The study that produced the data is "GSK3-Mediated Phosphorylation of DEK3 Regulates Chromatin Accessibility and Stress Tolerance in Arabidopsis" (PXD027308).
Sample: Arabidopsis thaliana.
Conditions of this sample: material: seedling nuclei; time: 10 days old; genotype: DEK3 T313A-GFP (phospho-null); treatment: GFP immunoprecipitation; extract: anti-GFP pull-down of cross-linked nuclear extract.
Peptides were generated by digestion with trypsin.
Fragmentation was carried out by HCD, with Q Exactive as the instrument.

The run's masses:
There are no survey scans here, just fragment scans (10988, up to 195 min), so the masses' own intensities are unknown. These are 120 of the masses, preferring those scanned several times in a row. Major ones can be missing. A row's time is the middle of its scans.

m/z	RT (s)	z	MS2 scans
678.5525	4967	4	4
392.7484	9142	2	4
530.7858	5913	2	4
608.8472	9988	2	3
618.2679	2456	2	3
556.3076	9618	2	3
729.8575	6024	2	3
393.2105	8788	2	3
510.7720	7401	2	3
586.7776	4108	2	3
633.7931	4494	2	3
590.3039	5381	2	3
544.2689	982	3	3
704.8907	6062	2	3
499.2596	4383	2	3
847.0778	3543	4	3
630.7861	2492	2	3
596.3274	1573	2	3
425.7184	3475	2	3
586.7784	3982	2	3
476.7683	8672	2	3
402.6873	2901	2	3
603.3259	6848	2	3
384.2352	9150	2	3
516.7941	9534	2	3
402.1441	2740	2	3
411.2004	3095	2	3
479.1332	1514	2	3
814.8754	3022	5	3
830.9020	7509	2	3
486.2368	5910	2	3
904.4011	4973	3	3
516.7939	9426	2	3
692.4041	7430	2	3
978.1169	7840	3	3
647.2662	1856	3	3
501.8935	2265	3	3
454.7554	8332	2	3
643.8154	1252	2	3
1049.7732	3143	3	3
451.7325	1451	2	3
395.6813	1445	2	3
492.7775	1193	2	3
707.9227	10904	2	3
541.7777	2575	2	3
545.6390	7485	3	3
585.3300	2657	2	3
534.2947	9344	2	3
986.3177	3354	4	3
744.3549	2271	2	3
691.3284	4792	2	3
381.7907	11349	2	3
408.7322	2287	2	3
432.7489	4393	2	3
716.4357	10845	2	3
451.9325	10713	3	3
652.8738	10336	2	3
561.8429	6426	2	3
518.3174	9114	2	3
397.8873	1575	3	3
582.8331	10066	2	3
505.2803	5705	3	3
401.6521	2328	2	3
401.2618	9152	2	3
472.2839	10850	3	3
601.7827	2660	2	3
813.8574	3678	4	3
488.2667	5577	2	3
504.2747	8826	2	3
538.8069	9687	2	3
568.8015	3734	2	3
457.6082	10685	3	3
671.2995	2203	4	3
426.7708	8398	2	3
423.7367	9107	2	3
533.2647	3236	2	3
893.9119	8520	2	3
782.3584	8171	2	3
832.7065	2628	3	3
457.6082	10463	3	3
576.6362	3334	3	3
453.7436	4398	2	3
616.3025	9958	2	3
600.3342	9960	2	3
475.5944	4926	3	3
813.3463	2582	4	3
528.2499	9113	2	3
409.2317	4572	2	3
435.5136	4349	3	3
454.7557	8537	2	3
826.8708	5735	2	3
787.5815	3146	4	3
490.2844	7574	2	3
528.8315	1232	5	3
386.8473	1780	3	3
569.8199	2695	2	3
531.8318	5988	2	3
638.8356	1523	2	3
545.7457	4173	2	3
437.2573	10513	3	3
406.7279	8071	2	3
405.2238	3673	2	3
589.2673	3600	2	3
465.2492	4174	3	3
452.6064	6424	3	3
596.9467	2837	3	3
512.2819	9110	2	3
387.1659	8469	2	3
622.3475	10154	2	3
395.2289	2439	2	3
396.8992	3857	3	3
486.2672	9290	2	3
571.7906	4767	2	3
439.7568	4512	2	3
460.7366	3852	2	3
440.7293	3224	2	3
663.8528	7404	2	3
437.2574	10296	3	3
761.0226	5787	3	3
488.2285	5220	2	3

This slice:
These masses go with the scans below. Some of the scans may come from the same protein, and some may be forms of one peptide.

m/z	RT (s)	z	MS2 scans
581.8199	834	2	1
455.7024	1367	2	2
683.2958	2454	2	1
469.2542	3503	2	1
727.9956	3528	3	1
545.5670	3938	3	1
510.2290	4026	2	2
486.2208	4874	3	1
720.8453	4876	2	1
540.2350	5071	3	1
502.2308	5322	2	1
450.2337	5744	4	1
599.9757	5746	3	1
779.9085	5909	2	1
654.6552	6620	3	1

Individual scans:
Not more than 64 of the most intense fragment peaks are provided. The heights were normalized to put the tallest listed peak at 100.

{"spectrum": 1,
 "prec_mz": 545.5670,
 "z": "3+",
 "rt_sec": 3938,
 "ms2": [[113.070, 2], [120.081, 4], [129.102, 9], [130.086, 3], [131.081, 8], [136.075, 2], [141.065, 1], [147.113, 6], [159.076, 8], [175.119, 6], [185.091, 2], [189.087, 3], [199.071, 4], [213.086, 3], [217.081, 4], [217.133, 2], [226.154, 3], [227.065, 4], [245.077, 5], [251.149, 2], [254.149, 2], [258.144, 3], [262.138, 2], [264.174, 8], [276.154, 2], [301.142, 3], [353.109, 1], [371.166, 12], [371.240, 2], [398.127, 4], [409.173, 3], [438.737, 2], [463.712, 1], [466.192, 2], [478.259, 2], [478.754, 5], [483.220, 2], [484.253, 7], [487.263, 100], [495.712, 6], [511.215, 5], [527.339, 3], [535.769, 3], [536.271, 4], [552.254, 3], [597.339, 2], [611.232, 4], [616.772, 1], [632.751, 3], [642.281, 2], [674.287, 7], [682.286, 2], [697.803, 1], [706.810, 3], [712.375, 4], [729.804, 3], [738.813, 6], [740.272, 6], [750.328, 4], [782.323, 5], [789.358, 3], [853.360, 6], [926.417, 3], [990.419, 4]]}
Ion assignments:
147.113: y1 +K
262.138: y2 +D
409.173: y3 +M[+15.9949]
611.232: y5 +SD
740.272: y6 +E
853.360: y7 +L
990.419: y8 +H
495.712: y8++
552.254: y9++ +L
616.772: y10++ +E
674.287: y11++ +D
738.813: y12++ +E
159.076: b2 +AS
782.323: b7
129.102: y1-H2O
130.086: y1-NH3
789.358: y7-CH4SO
926.417: y8-CH4SO
463.712: y8-CH4SO++
706.810: y12-CH4SO++
729.804: y12-H2O++
141.065: b2-H2O
131.081: a2
Leading candidate: ASEDELHLESDM[+15.9949]DK, very strong
From: Sister chromatid cohesion protein PDS5 homolog A (PDS5A, B6EUB3)

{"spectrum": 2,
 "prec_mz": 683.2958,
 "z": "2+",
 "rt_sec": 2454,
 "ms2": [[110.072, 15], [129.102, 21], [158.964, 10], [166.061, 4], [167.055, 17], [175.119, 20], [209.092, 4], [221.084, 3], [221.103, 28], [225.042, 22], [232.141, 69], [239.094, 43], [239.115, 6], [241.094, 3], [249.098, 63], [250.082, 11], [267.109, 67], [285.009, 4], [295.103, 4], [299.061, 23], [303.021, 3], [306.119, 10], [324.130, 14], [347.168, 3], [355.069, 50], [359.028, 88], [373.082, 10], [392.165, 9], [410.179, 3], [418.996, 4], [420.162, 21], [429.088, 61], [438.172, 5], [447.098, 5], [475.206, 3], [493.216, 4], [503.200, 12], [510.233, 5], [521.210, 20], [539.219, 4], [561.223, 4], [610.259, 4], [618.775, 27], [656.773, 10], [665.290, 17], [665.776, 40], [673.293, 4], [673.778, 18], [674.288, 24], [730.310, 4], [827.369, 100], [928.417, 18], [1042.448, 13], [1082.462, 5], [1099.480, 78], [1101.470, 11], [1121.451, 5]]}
Ion assignments:
175.119: y1 +R
232.141: y2 +G
347.168: y3 +D
510.233: y4 +Y
673.293: y5 +Y
730.310: y6 +G
827.369: y7 +P
928.417: y8 +T
1042.448: y9 +N
1099.480: y10 +G
618.775: y11++ +H
267.109: b2 +EH
324.130: b3 +G
438.172: b4 +N
539.219: b5 +T
1082.462: y10-NH3
610.259: y11-NH3++
249.098: b2-H2O
306.119: b3-H2O
420.162: b4-H2O
521.210: b5-H2O
239.115: a2
410.179: a4
674.288: parent-H2O++
110.072: imm(H)
Leading candidate: EHGNTPGYYDGR, very strong
From: Ribulose bisphosphate carboxylase small subunit 2B, chloroplastic (RBCS-2B, P10797) (or a close relative)

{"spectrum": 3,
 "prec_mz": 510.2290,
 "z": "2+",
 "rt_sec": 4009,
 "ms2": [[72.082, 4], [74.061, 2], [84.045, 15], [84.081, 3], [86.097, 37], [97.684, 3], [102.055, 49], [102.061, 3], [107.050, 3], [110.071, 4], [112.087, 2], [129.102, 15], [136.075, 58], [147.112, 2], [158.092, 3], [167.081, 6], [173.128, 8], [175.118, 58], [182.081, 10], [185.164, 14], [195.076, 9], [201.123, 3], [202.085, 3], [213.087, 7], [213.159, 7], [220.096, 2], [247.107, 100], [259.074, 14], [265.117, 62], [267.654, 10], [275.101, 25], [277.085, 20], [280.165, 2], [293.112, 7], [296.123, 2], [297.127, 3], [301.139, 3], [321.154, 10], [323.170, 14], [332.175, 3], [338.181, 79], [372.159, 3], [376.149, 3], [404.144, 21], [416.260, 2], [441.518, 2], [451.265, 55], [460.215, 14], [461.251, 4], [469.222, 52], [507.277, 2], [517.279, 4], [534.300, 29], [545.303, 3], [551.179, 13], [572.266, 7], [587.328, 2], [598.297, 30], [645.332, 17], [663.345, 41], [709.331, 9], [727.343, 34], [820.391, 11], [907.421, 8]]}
Ion assignments:
175.118: y1 +R
338.181: y2 +Y
451.265: y3 +I
598.297: y4 +M[+15.9949]
727.343: y5 +E
293.112: b2 +EY
158.092: y1-NH3
321.154: y2-NH3
534.300: y4-CH4SO
663.345: y5-CH4SO
709.331: y5-H2O
275.101: b2-H2O
404.144: b3-H2O
551.179: b4-H2O
102.055: a1
265.117: a2
259.074: int(EM[+15.9949]-H2O)
277.085: int(EM[+15.9949])
84.045: imm(E-H2O)
86.097: imm(L/I)
112.087: imm(R-NH3)
136.075: imm(Y)
Leading candidate: EYEM[+15.9949]IYR, very strong
From: Sister chromatid cohesion protein PDS5 homolog A (PDS5A, B6EUB3)

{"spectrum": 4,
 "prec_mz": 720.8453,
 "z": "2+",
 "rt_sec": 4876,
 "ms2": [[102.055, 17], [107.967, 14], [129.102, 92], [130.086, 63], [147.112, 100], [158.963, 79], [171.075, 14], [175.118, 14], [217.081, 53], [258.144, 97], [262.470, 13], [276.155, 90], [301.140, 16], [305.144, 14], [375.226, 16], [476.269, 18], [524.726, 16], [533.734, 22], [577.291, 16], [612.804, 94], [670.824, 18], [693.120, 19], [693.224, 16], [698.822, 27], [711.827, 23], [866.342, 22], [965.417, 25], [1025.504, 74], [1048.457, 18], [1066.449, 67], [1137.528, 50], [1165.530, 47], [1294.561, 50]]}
Ion assignments:
147.112: y1 +K
276.155: y2 +E
375.226: y3 +V
476.269: y4 +T
1025.504: y9
577.291: y10++ +Q
612.804: y11++ +A
217.081: b2 +TD
866.342: b8
965.417: b9 +V
1066.449: b10 +T
1165.530: b11 +V
1294.561: b12 +E
129.102: y1-H2O
130.086: y1-NH3
258.144: y2-H2O
1048.457: b10-H2O
1137.528: a11
711.827: parent-H2O++
102.055: imm(E)
Leading candidate: TDAQADEIVTVEK, carrying a sodium ion in place of a proton (+21.982 Da) at an undetermined site, strong
From: Small ribosomal subunit protein bS20c (RPS20, Q9ASV6)

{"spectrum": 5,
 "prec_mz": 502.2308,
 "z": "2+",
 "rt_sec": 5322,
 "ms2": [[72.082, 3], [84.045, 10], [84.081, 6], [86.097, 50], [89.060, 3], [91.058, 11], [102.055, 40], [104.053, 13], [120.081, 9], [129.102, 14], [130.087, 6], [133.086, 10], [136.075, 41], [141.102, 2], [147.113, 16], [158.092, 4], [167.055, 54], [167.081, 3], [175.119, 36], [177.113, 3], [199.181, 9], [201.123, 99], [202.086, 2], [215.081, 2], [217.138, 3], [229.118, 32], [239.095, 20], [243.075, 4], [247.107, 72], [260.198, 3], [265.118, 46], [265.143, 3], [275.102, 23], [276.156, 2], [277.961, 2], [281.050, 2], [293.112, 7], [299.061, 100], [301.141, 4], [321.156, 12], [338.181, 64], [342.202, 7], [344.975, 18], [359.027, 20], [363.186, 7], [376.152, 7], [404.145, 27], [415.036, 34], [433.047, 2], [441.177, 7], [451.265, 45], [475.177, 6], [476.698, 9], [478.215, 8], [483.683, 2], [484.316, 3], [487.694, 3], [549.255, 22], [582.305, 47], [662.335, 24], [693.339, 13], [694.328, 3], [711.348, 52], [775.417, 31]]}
Against scan 3, the neutral mass is about 16.00 Da lighter. Recurring here: that scan's b2, y1, y2 and y3. Moved by the same mass: scan 3's y4 to 582.305, y5 to 711.348.
Ion assignments:
175.119: y1 +R
338.181: y2 +Y
451.265: y3 +I
582.305: y4 +M
711.348: y5 +E
293.112: b2 +EY
158.092: y1-NH3
321.156: y2-NH3
693.339: y5-H2O
275.102: b2-H2O
404.145: b3-H2O
102.055: a1
265.118: a2
84.045: imm(E-H2O)
86.097: imm(L/I)
104.053: imm(M)
136.075: imm(Y)
Leading candidate: EYEMIYR, very strong
From: Sister chromatid cohesion protein PDS5 homolog A (PDS5A, B6EUB3)

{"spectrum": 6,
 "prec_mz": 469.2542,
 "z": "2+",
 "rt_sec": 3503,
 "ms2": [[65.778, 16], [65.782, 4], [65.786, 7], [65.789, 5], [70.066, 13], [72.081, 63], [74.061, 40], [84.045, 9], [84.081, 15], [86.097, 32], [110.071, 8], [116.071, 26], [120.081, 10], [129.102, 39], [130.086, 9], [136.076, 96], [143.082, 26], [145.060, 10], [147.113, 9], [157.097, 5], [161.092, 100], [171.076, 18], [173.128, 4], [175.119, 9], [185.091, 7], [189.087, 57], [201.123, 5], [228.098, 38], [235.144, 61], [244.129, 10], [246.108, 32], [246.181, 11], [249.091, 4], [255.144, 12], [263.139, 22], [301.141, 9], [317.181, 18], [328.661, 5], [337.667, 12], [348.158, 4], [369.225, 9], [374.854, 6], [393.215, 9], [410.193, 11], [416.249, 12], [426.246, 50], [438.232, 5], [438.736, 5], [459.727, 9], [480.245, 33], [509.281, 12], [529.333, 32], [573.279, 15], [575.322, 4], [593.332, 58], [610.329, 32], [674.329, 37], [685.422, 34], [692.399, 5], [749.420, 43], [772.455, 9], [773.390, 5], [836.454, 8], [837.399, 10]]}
Ion assignments:
147.113: y1 +K
246.181: y2 +V
393.215: y3 +M[+15.9949]
480.245: y4 +S
593.332: y5 +L
692.399: y6 +V
749.420: y7 +G
836.454: y8 +S
189.087: b2 +TS
246.108: b3 +G
129.102: y1-H2O
130.086: y1-NH3
416.249: y4-CH4SO
529.333: y5-CH4SO
575.322: y5-H2O
685.422: y7-CH4SO
772.455: y8-CH4SO
171.076: b2-H2O
228.098: b3-H2O
773.390: b8-H2O
74.061: a1
161.092: a2
145.060: int(SG)
157.097: int(GV)
173.128: int(LS-CO)
201.123: int(LS)
244.129: int(SGV)
348.158: int(LSM[+15.9949])
72.081: imm(V)
84.081: imm(K-NH3)
86.097: imm(L/I)
Leading candidate: TSGVLSM[+15.9949]VK, very strong
From: H15 domain-containing protein (C24_LOCUS13037, A0A5S9XER3)

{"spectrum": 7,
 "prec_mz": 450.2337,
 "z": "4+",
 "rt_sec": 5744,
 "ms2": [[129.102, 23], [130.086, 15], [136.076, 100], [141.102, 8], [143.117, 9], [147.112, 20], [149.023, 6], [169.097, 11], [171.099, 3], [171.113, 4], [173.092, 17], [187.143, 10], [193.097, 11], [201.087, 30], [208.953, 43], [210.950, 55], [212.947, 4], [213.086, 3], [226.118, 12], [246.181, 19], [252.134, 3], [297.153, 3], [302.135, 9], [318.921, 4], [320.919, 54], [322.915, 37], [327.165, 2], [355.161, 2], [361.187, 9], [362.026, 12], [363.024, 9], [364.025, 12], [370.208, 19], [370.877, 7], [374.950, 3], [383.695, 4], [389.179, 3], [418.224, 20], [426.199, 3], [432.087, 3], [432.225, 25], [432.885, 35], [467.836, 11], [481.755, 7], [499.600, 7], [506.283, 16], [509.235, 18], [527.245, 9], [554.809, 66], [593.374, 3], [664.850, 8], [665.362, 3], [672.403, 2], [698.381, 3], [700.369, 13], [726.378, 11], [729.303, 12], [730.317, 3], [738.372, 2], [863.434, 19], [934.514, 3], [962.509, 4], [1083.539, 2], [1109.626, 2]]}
Ion assignments:
147.112: y1 +K
246.181: y2 +V
593.374: y5 +PIH
506.283: y8++ +C[+45.9877]IR
554.809: y9++ +P
370.208: y9+++
664.850: y11++ +GY
700.369: y12++ +A
499.600: y13+++ +P
374.950: y13++++
201.087: b2 +AE
302.135: b3 +T
527.245: b6 +PAG
129.102: y1-H2O
130.086: y1-NH3
509.235: b6-H2O
173.092: a2
141.102: int(PA-CO)
169.097: int(PA)
226.118: int(PAG)
327.165: int(TPAG)
389.179: int(PAGY)
726.378: int(PC[+45.9877]IRPI)
136.076: imm(Y)
Leading candidate: AETPAGYPC[+45.9877]IRPIHVK, strong
From: Germin-like protein subfamily 3 member 1 (GLP1, P94040)

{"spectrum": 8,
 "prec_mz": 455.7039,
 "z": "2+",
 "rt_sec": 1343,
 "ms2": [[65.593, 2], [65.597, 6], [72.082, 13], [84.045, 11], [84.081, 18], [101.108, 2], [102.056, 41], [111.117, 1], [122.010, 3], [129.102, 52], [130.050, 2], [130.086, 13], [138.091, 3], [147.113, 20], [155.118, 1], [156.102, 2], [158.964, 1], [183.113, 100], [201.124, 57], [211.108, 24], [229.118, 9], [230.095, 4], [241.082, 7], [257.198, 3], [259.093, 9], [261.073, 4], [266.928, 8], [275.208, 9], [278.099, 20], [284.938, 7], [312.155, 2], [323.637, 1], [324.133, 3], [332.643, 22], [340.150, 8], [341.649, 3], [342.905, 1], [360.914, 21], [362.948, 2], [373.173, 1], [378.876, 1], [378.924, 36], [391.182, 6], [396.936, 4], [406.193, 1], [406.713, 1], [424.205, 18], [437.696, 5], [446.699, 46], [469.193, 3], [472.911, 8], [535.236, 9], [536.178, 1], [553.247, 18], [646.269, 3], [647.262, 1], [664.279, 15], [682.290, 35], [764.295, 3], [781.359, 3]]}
Ion assignments:
147.113: y1 +K
275.208: y2 +K
424.205: y3 +C[+45.9877]
553.247: y4 +E
682.290: y5 +E
341.649: y5++
781.359: y6 +V
391.182: y6++
229.118: b2 +EV
764.295: b6
129.102: y1-H2O
130.086: y1-NH3
257.198: y2-H2O
406.193: y3-H2O
535.236: y4-H2O
664.279: y5-H2O
332.643: y5-H2O++
211.108: b2-H2O
340.150: b3-H2O
469.193: b4-H2O
102.056: a1
201.124: a2
446.699: parent-H2O++
241.082: int(EE-H2O)
259.093: int(EE)
278.099: int(C[+45.9877]K)
72.082: imm(V)
84.045: imm(E-H2O)
84.081: imm(K-NH3)
101.108: imm(K)
Leading candidate: EVEEC[+45.9877]KK, strong
From: Ribulose bisphosphate carboxylase small subunit 2B, chloroplastic (RBCS-2B, P10797) (or a close relative)

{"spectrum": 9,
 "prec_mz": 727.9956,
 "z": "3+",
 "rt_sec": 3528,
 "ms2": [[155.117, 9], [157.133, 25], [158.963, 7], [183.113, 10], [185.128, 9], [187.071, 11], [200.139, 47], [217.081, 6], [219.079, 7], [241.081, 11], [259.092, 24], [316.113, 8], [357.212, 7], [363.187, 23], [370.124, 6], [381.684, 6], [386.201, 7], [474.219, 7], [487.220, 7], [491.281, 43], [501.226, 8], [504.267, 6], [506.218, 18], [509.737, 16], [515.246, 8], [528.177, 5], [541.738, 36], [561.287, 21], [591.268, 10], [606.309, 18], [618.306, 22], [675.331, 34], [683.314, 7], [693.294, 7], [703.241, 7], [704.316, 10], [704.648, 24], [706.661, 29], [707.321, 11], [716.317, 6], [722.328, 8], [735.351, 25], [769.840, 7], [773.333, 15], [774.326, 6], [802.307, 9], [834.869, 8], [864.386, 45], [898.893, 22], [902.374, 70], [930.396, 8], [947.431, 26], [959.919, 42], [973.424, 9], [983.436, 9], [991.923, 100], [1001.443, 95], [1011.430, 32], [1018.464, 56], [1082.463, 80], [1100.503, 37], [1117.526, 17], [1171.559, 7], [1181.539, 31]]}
Ion assignments:
363.187: y3 +SEK
491.281: y4 +K
606.309: y5 +D
735.351: y6 +E
864.386: y7 +E
1011.430: y8 +M[+15.9949]
506.218: y8++
1082.463: y9 +A
541.738: y9++
1181.539: y10 +V
591.268: y10++
769.840: y13++ +EEV
898.893: y15++ +EE
991.923: y17++ +GE
704.316: y18+++ +K
200.139: b2 +AK
386.201: b4 +GE
515.246: b5 +E
773.333: b7 +EE
902.374: b8 +E
1001.443: b9 +V
501.226: b9++
1100.503: b10 +V
1171.559: b11 +A
947.431: y8-CH4SO
474.219: y8-CH4SO++
1018.464: y9-CH4SO
509.737: y9-CH4SO++
959.919: y17-CH4SO++
183.113: b2-NH3
983.436: b9-H2O
706.661: parent-CH4SO+++
722.328: parent-NH3+++
187.071: int(GE)
217.081: int(SE)
219.079: int(AM[+15.9949])
241.081: int(EE-H2O)
259.092: int(EE)
316.113: int(GEE)
704.648: y18+++ isotope
Leading candidate: AKGEEEEEVVAM[+15.9949]EEDKSEK, very strong
From: Nucleolar protein 56 (At1g56110, A0A178WNA8)

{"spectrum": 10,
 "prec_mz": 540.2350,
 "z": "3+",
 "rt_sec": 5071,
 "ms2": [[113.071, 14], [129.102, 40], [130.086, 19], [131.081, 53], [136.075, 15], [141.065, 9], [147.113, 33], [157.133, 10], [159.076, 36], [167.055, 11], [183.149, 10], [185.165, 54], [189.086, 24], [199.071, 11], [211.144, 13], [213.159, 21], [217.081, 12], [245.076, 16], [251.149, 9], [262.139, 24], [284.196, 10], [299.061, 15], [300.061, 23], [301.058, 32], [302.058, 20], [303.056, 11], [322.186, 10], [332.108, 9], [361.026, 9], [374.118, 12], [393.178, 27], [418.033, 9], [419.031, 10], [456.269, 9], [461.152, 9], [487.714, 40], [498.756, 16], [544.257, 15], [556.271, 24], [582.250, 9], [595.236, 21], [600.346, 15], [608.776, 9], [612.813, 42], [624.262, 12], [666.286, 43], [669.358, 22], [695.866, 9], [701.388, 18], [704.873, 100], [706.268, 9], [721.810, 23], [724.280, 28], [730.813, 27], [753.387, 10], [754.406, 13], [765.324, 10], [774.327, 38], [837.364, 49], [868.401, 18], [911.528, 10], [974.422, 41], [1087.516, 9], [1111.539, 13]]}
Compared with scan 1, this peptide measures about 16.00 Da lighter. Shared peaks include that scan's b2, y1 and y2. Moved by the same mass: scan 1's y3 to 393.178, y5 to 595.236, y6 to 724.280, y7 to 837.364, y8 to 974.422.
Ion assignments:
147.113: y1 +K
262.139: y2 +D
393.178: y3 +M
595.236: y5 +SD
724.280: y6 +E
837.364: y7 +L
974.422: y8 +H
487.714: y8++
544.257: y9++ +L
608.776: y10++ +E
666.286: y11++ +D
730.813: y12++ +E
774.327: y13++ +S
159.076: b2 +AS
129.102: y1-H2O
130.086: y1-NH3
706.268: y6-H2O
721.810: y12-H2O++
765.324: y13-H2O++
141.065: b2-H2O
131.081: a2
189.086: int(SE-CO)
199.071: int(SE-H2O)
217.081: int(SE)
245.076: int(ED)
251.149: int(LH)
332.108: int(SED)
374.118: int(EDE)
461.152: int(SEDE)
Leading candidate: ASEDELHLESDMDK, very strong
From: Sister chromatid cohesion protein PDS5 homolog A (PDS5A, B6EUB3)

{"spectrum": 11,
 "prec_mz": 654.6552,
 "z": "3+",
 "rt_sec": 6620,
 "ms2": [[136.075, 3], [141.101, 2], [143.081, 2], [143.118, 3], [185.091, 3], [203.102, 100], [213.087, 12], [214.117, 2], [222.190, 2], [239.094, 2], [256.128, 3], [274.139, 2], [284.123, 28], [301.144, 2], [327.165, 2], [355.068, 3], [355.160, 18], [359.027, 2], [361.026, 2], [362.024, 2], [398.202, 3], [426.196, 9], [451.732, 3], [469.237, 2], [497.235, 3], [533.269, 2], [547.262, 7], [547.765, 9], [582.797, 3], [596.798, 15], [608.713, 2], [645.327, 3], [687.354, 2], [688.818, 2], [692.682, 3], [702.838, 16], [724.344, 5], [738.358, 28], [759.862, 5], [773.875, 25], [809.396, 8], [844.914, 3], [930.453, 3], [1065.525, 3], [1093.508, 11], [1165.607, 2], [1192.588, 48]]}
Ion assignments:
203.102: y2 +PS
274.139: y3 +A
687.354: b6
930.453: b8 +GW
1093.508: b9 +Y
547.262: b9++
1192.588: b10 +V
596.798: b10++
645.327: b11++ +P
702.838: b12++ +D
738.358: b13++ +A
773.875: b14++ +A
809.396: b15++ +A
844.914: b16++ +A
185.091: y2-H2O
256.128: y3-H2O
327.165: y4-H2O
398.202: y5-H2O
469.237: y6-H2O
143.118: a2
1065.525: a9
143.081: int(AA)
213.087: int(PD)
214.117: int(AAA)
284.123: int(PDA)
355.160: int(PDAA)
426.196: int(PDAAA)
497.235: int(PDAAAA)
136.075: imm(Y)
Leading candidate: AVEIHHGWYVPDAAAAAPS, very strong
From: Small ribosomal subunit protein bS20c (RPS20, Q9ASV6)

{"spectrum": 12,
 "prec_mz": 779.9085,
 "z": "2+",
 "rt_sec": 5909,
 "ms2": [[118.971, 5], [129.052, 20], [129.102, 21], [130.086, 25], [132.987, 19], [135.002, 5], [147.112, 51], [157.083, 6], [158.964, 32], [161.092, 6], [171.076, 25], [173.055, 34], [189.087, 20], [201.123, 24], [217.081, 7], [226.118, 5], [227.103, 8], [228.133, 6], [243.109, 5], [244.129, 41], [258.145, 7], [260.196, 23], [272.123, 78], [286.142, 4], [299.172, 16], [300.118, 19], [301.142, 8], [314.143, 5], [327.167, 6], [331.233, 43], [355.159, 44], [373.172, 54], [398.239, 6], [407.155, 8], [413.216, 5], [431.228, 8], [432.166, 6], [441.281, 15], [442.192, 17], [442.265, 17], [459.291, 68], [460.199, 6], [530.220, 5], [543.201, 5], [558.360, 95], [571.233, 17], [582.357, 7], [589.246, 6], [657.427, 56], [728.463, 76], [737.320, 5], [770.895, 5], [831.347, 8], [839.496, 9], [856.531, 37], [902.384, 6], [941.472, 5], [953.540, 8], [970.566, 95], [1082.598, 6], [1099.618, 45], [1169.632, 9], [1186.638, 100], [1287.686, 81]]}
Ion assignments:
147.112: y1 +K
260.196: y2 +I
331.233: y3 +A
459.291: y4 +Q
558.360: y5 +V
657.427: y6 +V
728.463: y7 +A
856.531: y8 +Q
970.566: y9 +N
1099.618: y10 +E
1186.638: y11 +S
1287.686: y12 +T
173.055: b2 +DG
272.123: b3 +V
373.172: b4 +T
460.199: b5 +S
589.246: b6 +E
831.347: b8 +NQ
902.384: b9 +A
129.102: y1-H2O
130.086: y1-NH3
441.281: y4-H2O
442.265: y4-NH3
839.496: y8-NH3
953.540: y9-NH3
355.159: b4-H2O
442.192: b5-H2O
571.233: b6-H2O
244.129: a3
770.895: parent-H2O++
161.092: int(TS-CO)
171.076: int(TS-H2O)
189.087: int(TS)
201.123: int(VT)
217.081: int(SE)
228.133: int(VQ)
243.109: int(NQ)
258.145: int(GVT)
299.172: int(QAV)
314.143: int(NQA)
398.239: int(QAVV)
413.216: int(NQAV)
Leading candidate: DGVTSENQAVVQAIK, very strong
From: H15 domain-containing protein (C24_LOCUS13037, A0A5S9XER3)

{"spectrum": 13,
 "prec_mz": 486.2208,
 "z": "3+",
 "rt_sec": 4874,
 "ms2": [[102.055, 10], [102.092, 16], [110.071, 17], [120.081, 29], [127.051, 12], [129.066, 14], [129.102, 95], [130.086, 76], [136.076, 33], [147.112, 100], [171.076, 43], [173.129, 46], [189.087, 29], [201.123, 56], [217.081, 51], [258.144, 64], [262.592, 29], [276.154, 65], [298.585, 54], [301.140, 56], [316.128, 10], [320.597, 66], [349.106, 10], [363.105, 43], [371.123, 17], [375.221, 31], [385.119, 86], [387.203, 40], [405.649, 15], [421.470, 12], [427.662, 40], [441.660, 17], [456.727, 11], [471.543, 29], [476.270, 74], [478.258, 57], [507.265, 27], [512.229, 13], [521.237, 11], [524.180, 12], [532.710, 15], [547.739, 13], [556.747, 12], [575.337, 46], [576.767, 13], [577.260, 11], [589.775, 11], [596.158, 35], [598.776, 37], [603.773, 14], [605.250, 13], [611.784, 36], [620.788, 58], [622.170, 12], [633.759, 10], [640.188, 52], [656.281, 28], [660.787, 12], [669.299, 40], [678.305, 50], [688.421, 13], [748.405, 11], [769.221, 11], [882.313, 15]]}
Compared with scan 4, the neutral mass is about 15.96 Da heavier. Shared peaks include that scan's b2, y1, y2, y3 and y4. Shifted by that mass, divided by the ion's charge: scan 4's b8 to 882.313, y11++ to 620.788.
Ion assignments:
147.112: y1 +K
276.154: y2 +E
375.221: y3 +V
476.270: y4 +T
575.337: y5 +V
688.421: y6 +I
521.237: y9++ +AD[+37.9469]E
620.788: y11++ +AQ
678.305: y12++ +D
217.081: b2 +TD
640.188: b6
769.221: b7 +E
882.313: b8 +I
129.102: y1-H2O
130.086: y1-NH3
258.144: y2-H2O
611.784: y11-H2O++
669.299: y12-H2O++
622.170: b6-H2O
189.087: a2
173.129: int(VT-CO)
201.123: int(VT)
102.055: imm(E)
Leading candidate: TDAQADEIVTVEK with a calcium ion in place of two protons (+37.947 Da); the site is not settled, strong
From: Small ribosomal subunit protein bS20c (RPS20, Q9ASV6)

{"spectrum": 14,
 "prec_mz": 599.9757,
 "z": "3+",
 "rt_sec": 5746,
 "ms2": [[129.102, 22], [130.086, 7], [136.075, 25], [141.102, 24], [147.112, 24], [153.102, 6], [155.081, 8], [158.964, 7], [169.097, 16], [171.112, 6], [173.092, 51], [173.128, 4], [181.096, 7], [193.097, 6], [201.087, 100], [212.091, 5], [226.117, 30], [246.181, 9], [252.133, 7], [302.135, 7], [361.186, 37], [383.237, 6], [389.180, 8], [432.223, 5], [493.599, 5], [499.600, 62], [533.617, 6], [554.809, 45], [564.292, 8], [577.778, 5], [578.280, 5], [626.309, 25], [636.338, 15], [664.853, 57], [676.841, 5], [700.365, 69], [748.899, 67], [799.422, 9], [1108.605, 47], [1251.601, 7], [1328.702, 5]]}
The same neutral mass as scan 7, in a different charge state and at about the same time. The peaks in common include that scan's b2, b3, y1, y2, y9++, y11++, y12++ and y13+++.
Ion assignments:
147.112: y1 +K
246.181: y2 +V
383.237: y3 +H
1108.605: y9
554.809: y9++
636.338: y10++ +Y
1328.702: y11 +G
664.853: y11++
700.365: y12++ +A
748.899: y13++ +P
499.600: y13+++
799.422: y14++ +T
201.087: b2 +AE
302.135: b3 +T
129.102: y1-H2O
130.086: y1-NH3
173.092: a2
141.102: int(PA-CO)
169.097: int(PA)
226.117: int(PAG)
389.180: int(PAGY)
136.075: imm(Y)
Leading candidate: AETPAGYPC[+45.9877]IRPIHVK, strong
From: Germin-like protein subfamily 3 member 1 (GLP1, P94040)

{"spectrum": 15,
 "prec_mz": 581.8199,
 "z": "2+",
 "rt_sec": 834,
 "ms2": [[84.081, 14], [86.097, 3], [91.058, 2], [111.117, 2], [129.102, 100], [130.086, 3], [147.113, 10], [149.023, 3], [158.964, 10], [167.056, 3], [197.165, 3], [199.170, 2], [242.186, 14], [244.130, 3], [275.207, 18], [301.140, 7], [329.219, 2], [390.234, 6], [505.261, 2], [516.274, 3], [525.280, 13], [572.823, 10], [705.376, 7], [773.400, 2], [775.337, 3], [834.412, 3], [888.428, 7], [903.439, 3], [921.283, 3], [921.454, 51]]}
Ion assignments:
147.113: y1 +K
275.207: y2 +K
390.234: y3 +D
505.261: y4 +D
705.376: y6 +TV
834.412: y7 +E
921.454: y8 +S
525.280: y9++ +K
242.186: b2 +LK
329.219: b3 +S
773.400: b7
888.428: b8 +D
129.102: y1-H2O
130.086: y1-NH3
903.439: y8-H2O
516.274: y9-H2O++
244.130: int(DK)
84.081: imm(K-NH3)
86.097: imm(L/I)
Leading candidate: LKSETVDDKK, very strong
From: Sister chromatid cohesion protein PDS5 homolog A (PDS5A, B6EUB3)

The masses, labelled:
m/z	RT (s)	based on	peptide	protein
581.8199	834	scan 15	LKSETVDDKK	PDS5A
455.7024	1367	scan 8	EVEEC[+45.9877]KK	RBCS-2B (or a close relative)
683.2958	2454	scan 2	EHGNTPGYYDGR	RBCS-2B (or a close relative)
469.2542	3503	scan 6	TSGVLSM[+15.9949]VK	H15 domain-containing protein (A0A5S9XER3)
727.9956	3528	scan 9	AKGEEEEEVVAM[+15.9949]EEDKSEK	Nucleolar protein 56 (A0A178WNA8)
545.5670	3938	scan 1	ASEDELHLESDM[+15.9949]DK	PDS5A
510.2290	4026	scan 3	EYEM[+15.9949]IYR	PDS5A
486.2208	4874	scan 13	TDAQADEIVTVEK with a calcium ion in place of two protons (+37.947 Da) (unlocalised)	RPS20
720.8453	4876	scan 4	TDAQADEIVTVEK with a sodium ion in place of a proton (+21.982 Da) (unlocalised)	RPS20
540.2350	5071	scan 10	ASEDELHLESDMDK	PDS5A
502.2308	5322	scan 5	EYEMIYR	PDS5A
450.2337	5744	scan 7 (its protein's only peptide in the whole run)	AETPAGYPC[+45.9877]IRPIHVK	GLP1 (rests on one peptide)
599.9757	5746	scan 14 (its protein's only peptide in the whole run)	AETPAGYPC[+45.9877]IRPIHVK	GLP1 (rests on one peptide)
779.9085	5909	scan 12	DGVTSENQAVVQAIK	H15 domain-containing protein (A0A5S9XER3)
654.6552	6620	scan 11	AVEIHHGWYVPDAAAAAPS	RPS20

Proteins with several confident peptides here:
- Scans 1, 3, 5, 10 and 15: 3 peptides of Sister chromatid cohesion protein PDS5 homolog A (PDS5A, B6EUB3). These scans cover residues 778-787, 990-996 and 1265-1278 of its 1605 residues.
- Scans 2 and 8: 2 peptides of Ribulose bisphosphate carboxylase small subunit 2B, chloroplastic (RBCS-2B, P10797). These scans cover residues 109-120 and 141-147 of its 181 residues. Each could also come from a close relative.
- Scans 4, 11 and 13: 2 peptides of Small ribosomal subunit protein bS20c (RPS20, Q9ASV6). These scans cover residues 129-141 and 177-195 of its 202 residues.
- Scans 6 and 12: 2 peptides of H15 domain-containing protein (C24_LOCUS13037, A0A5S9XER3). These scans cover residues 118-126 and 399-413 of its 480 residues.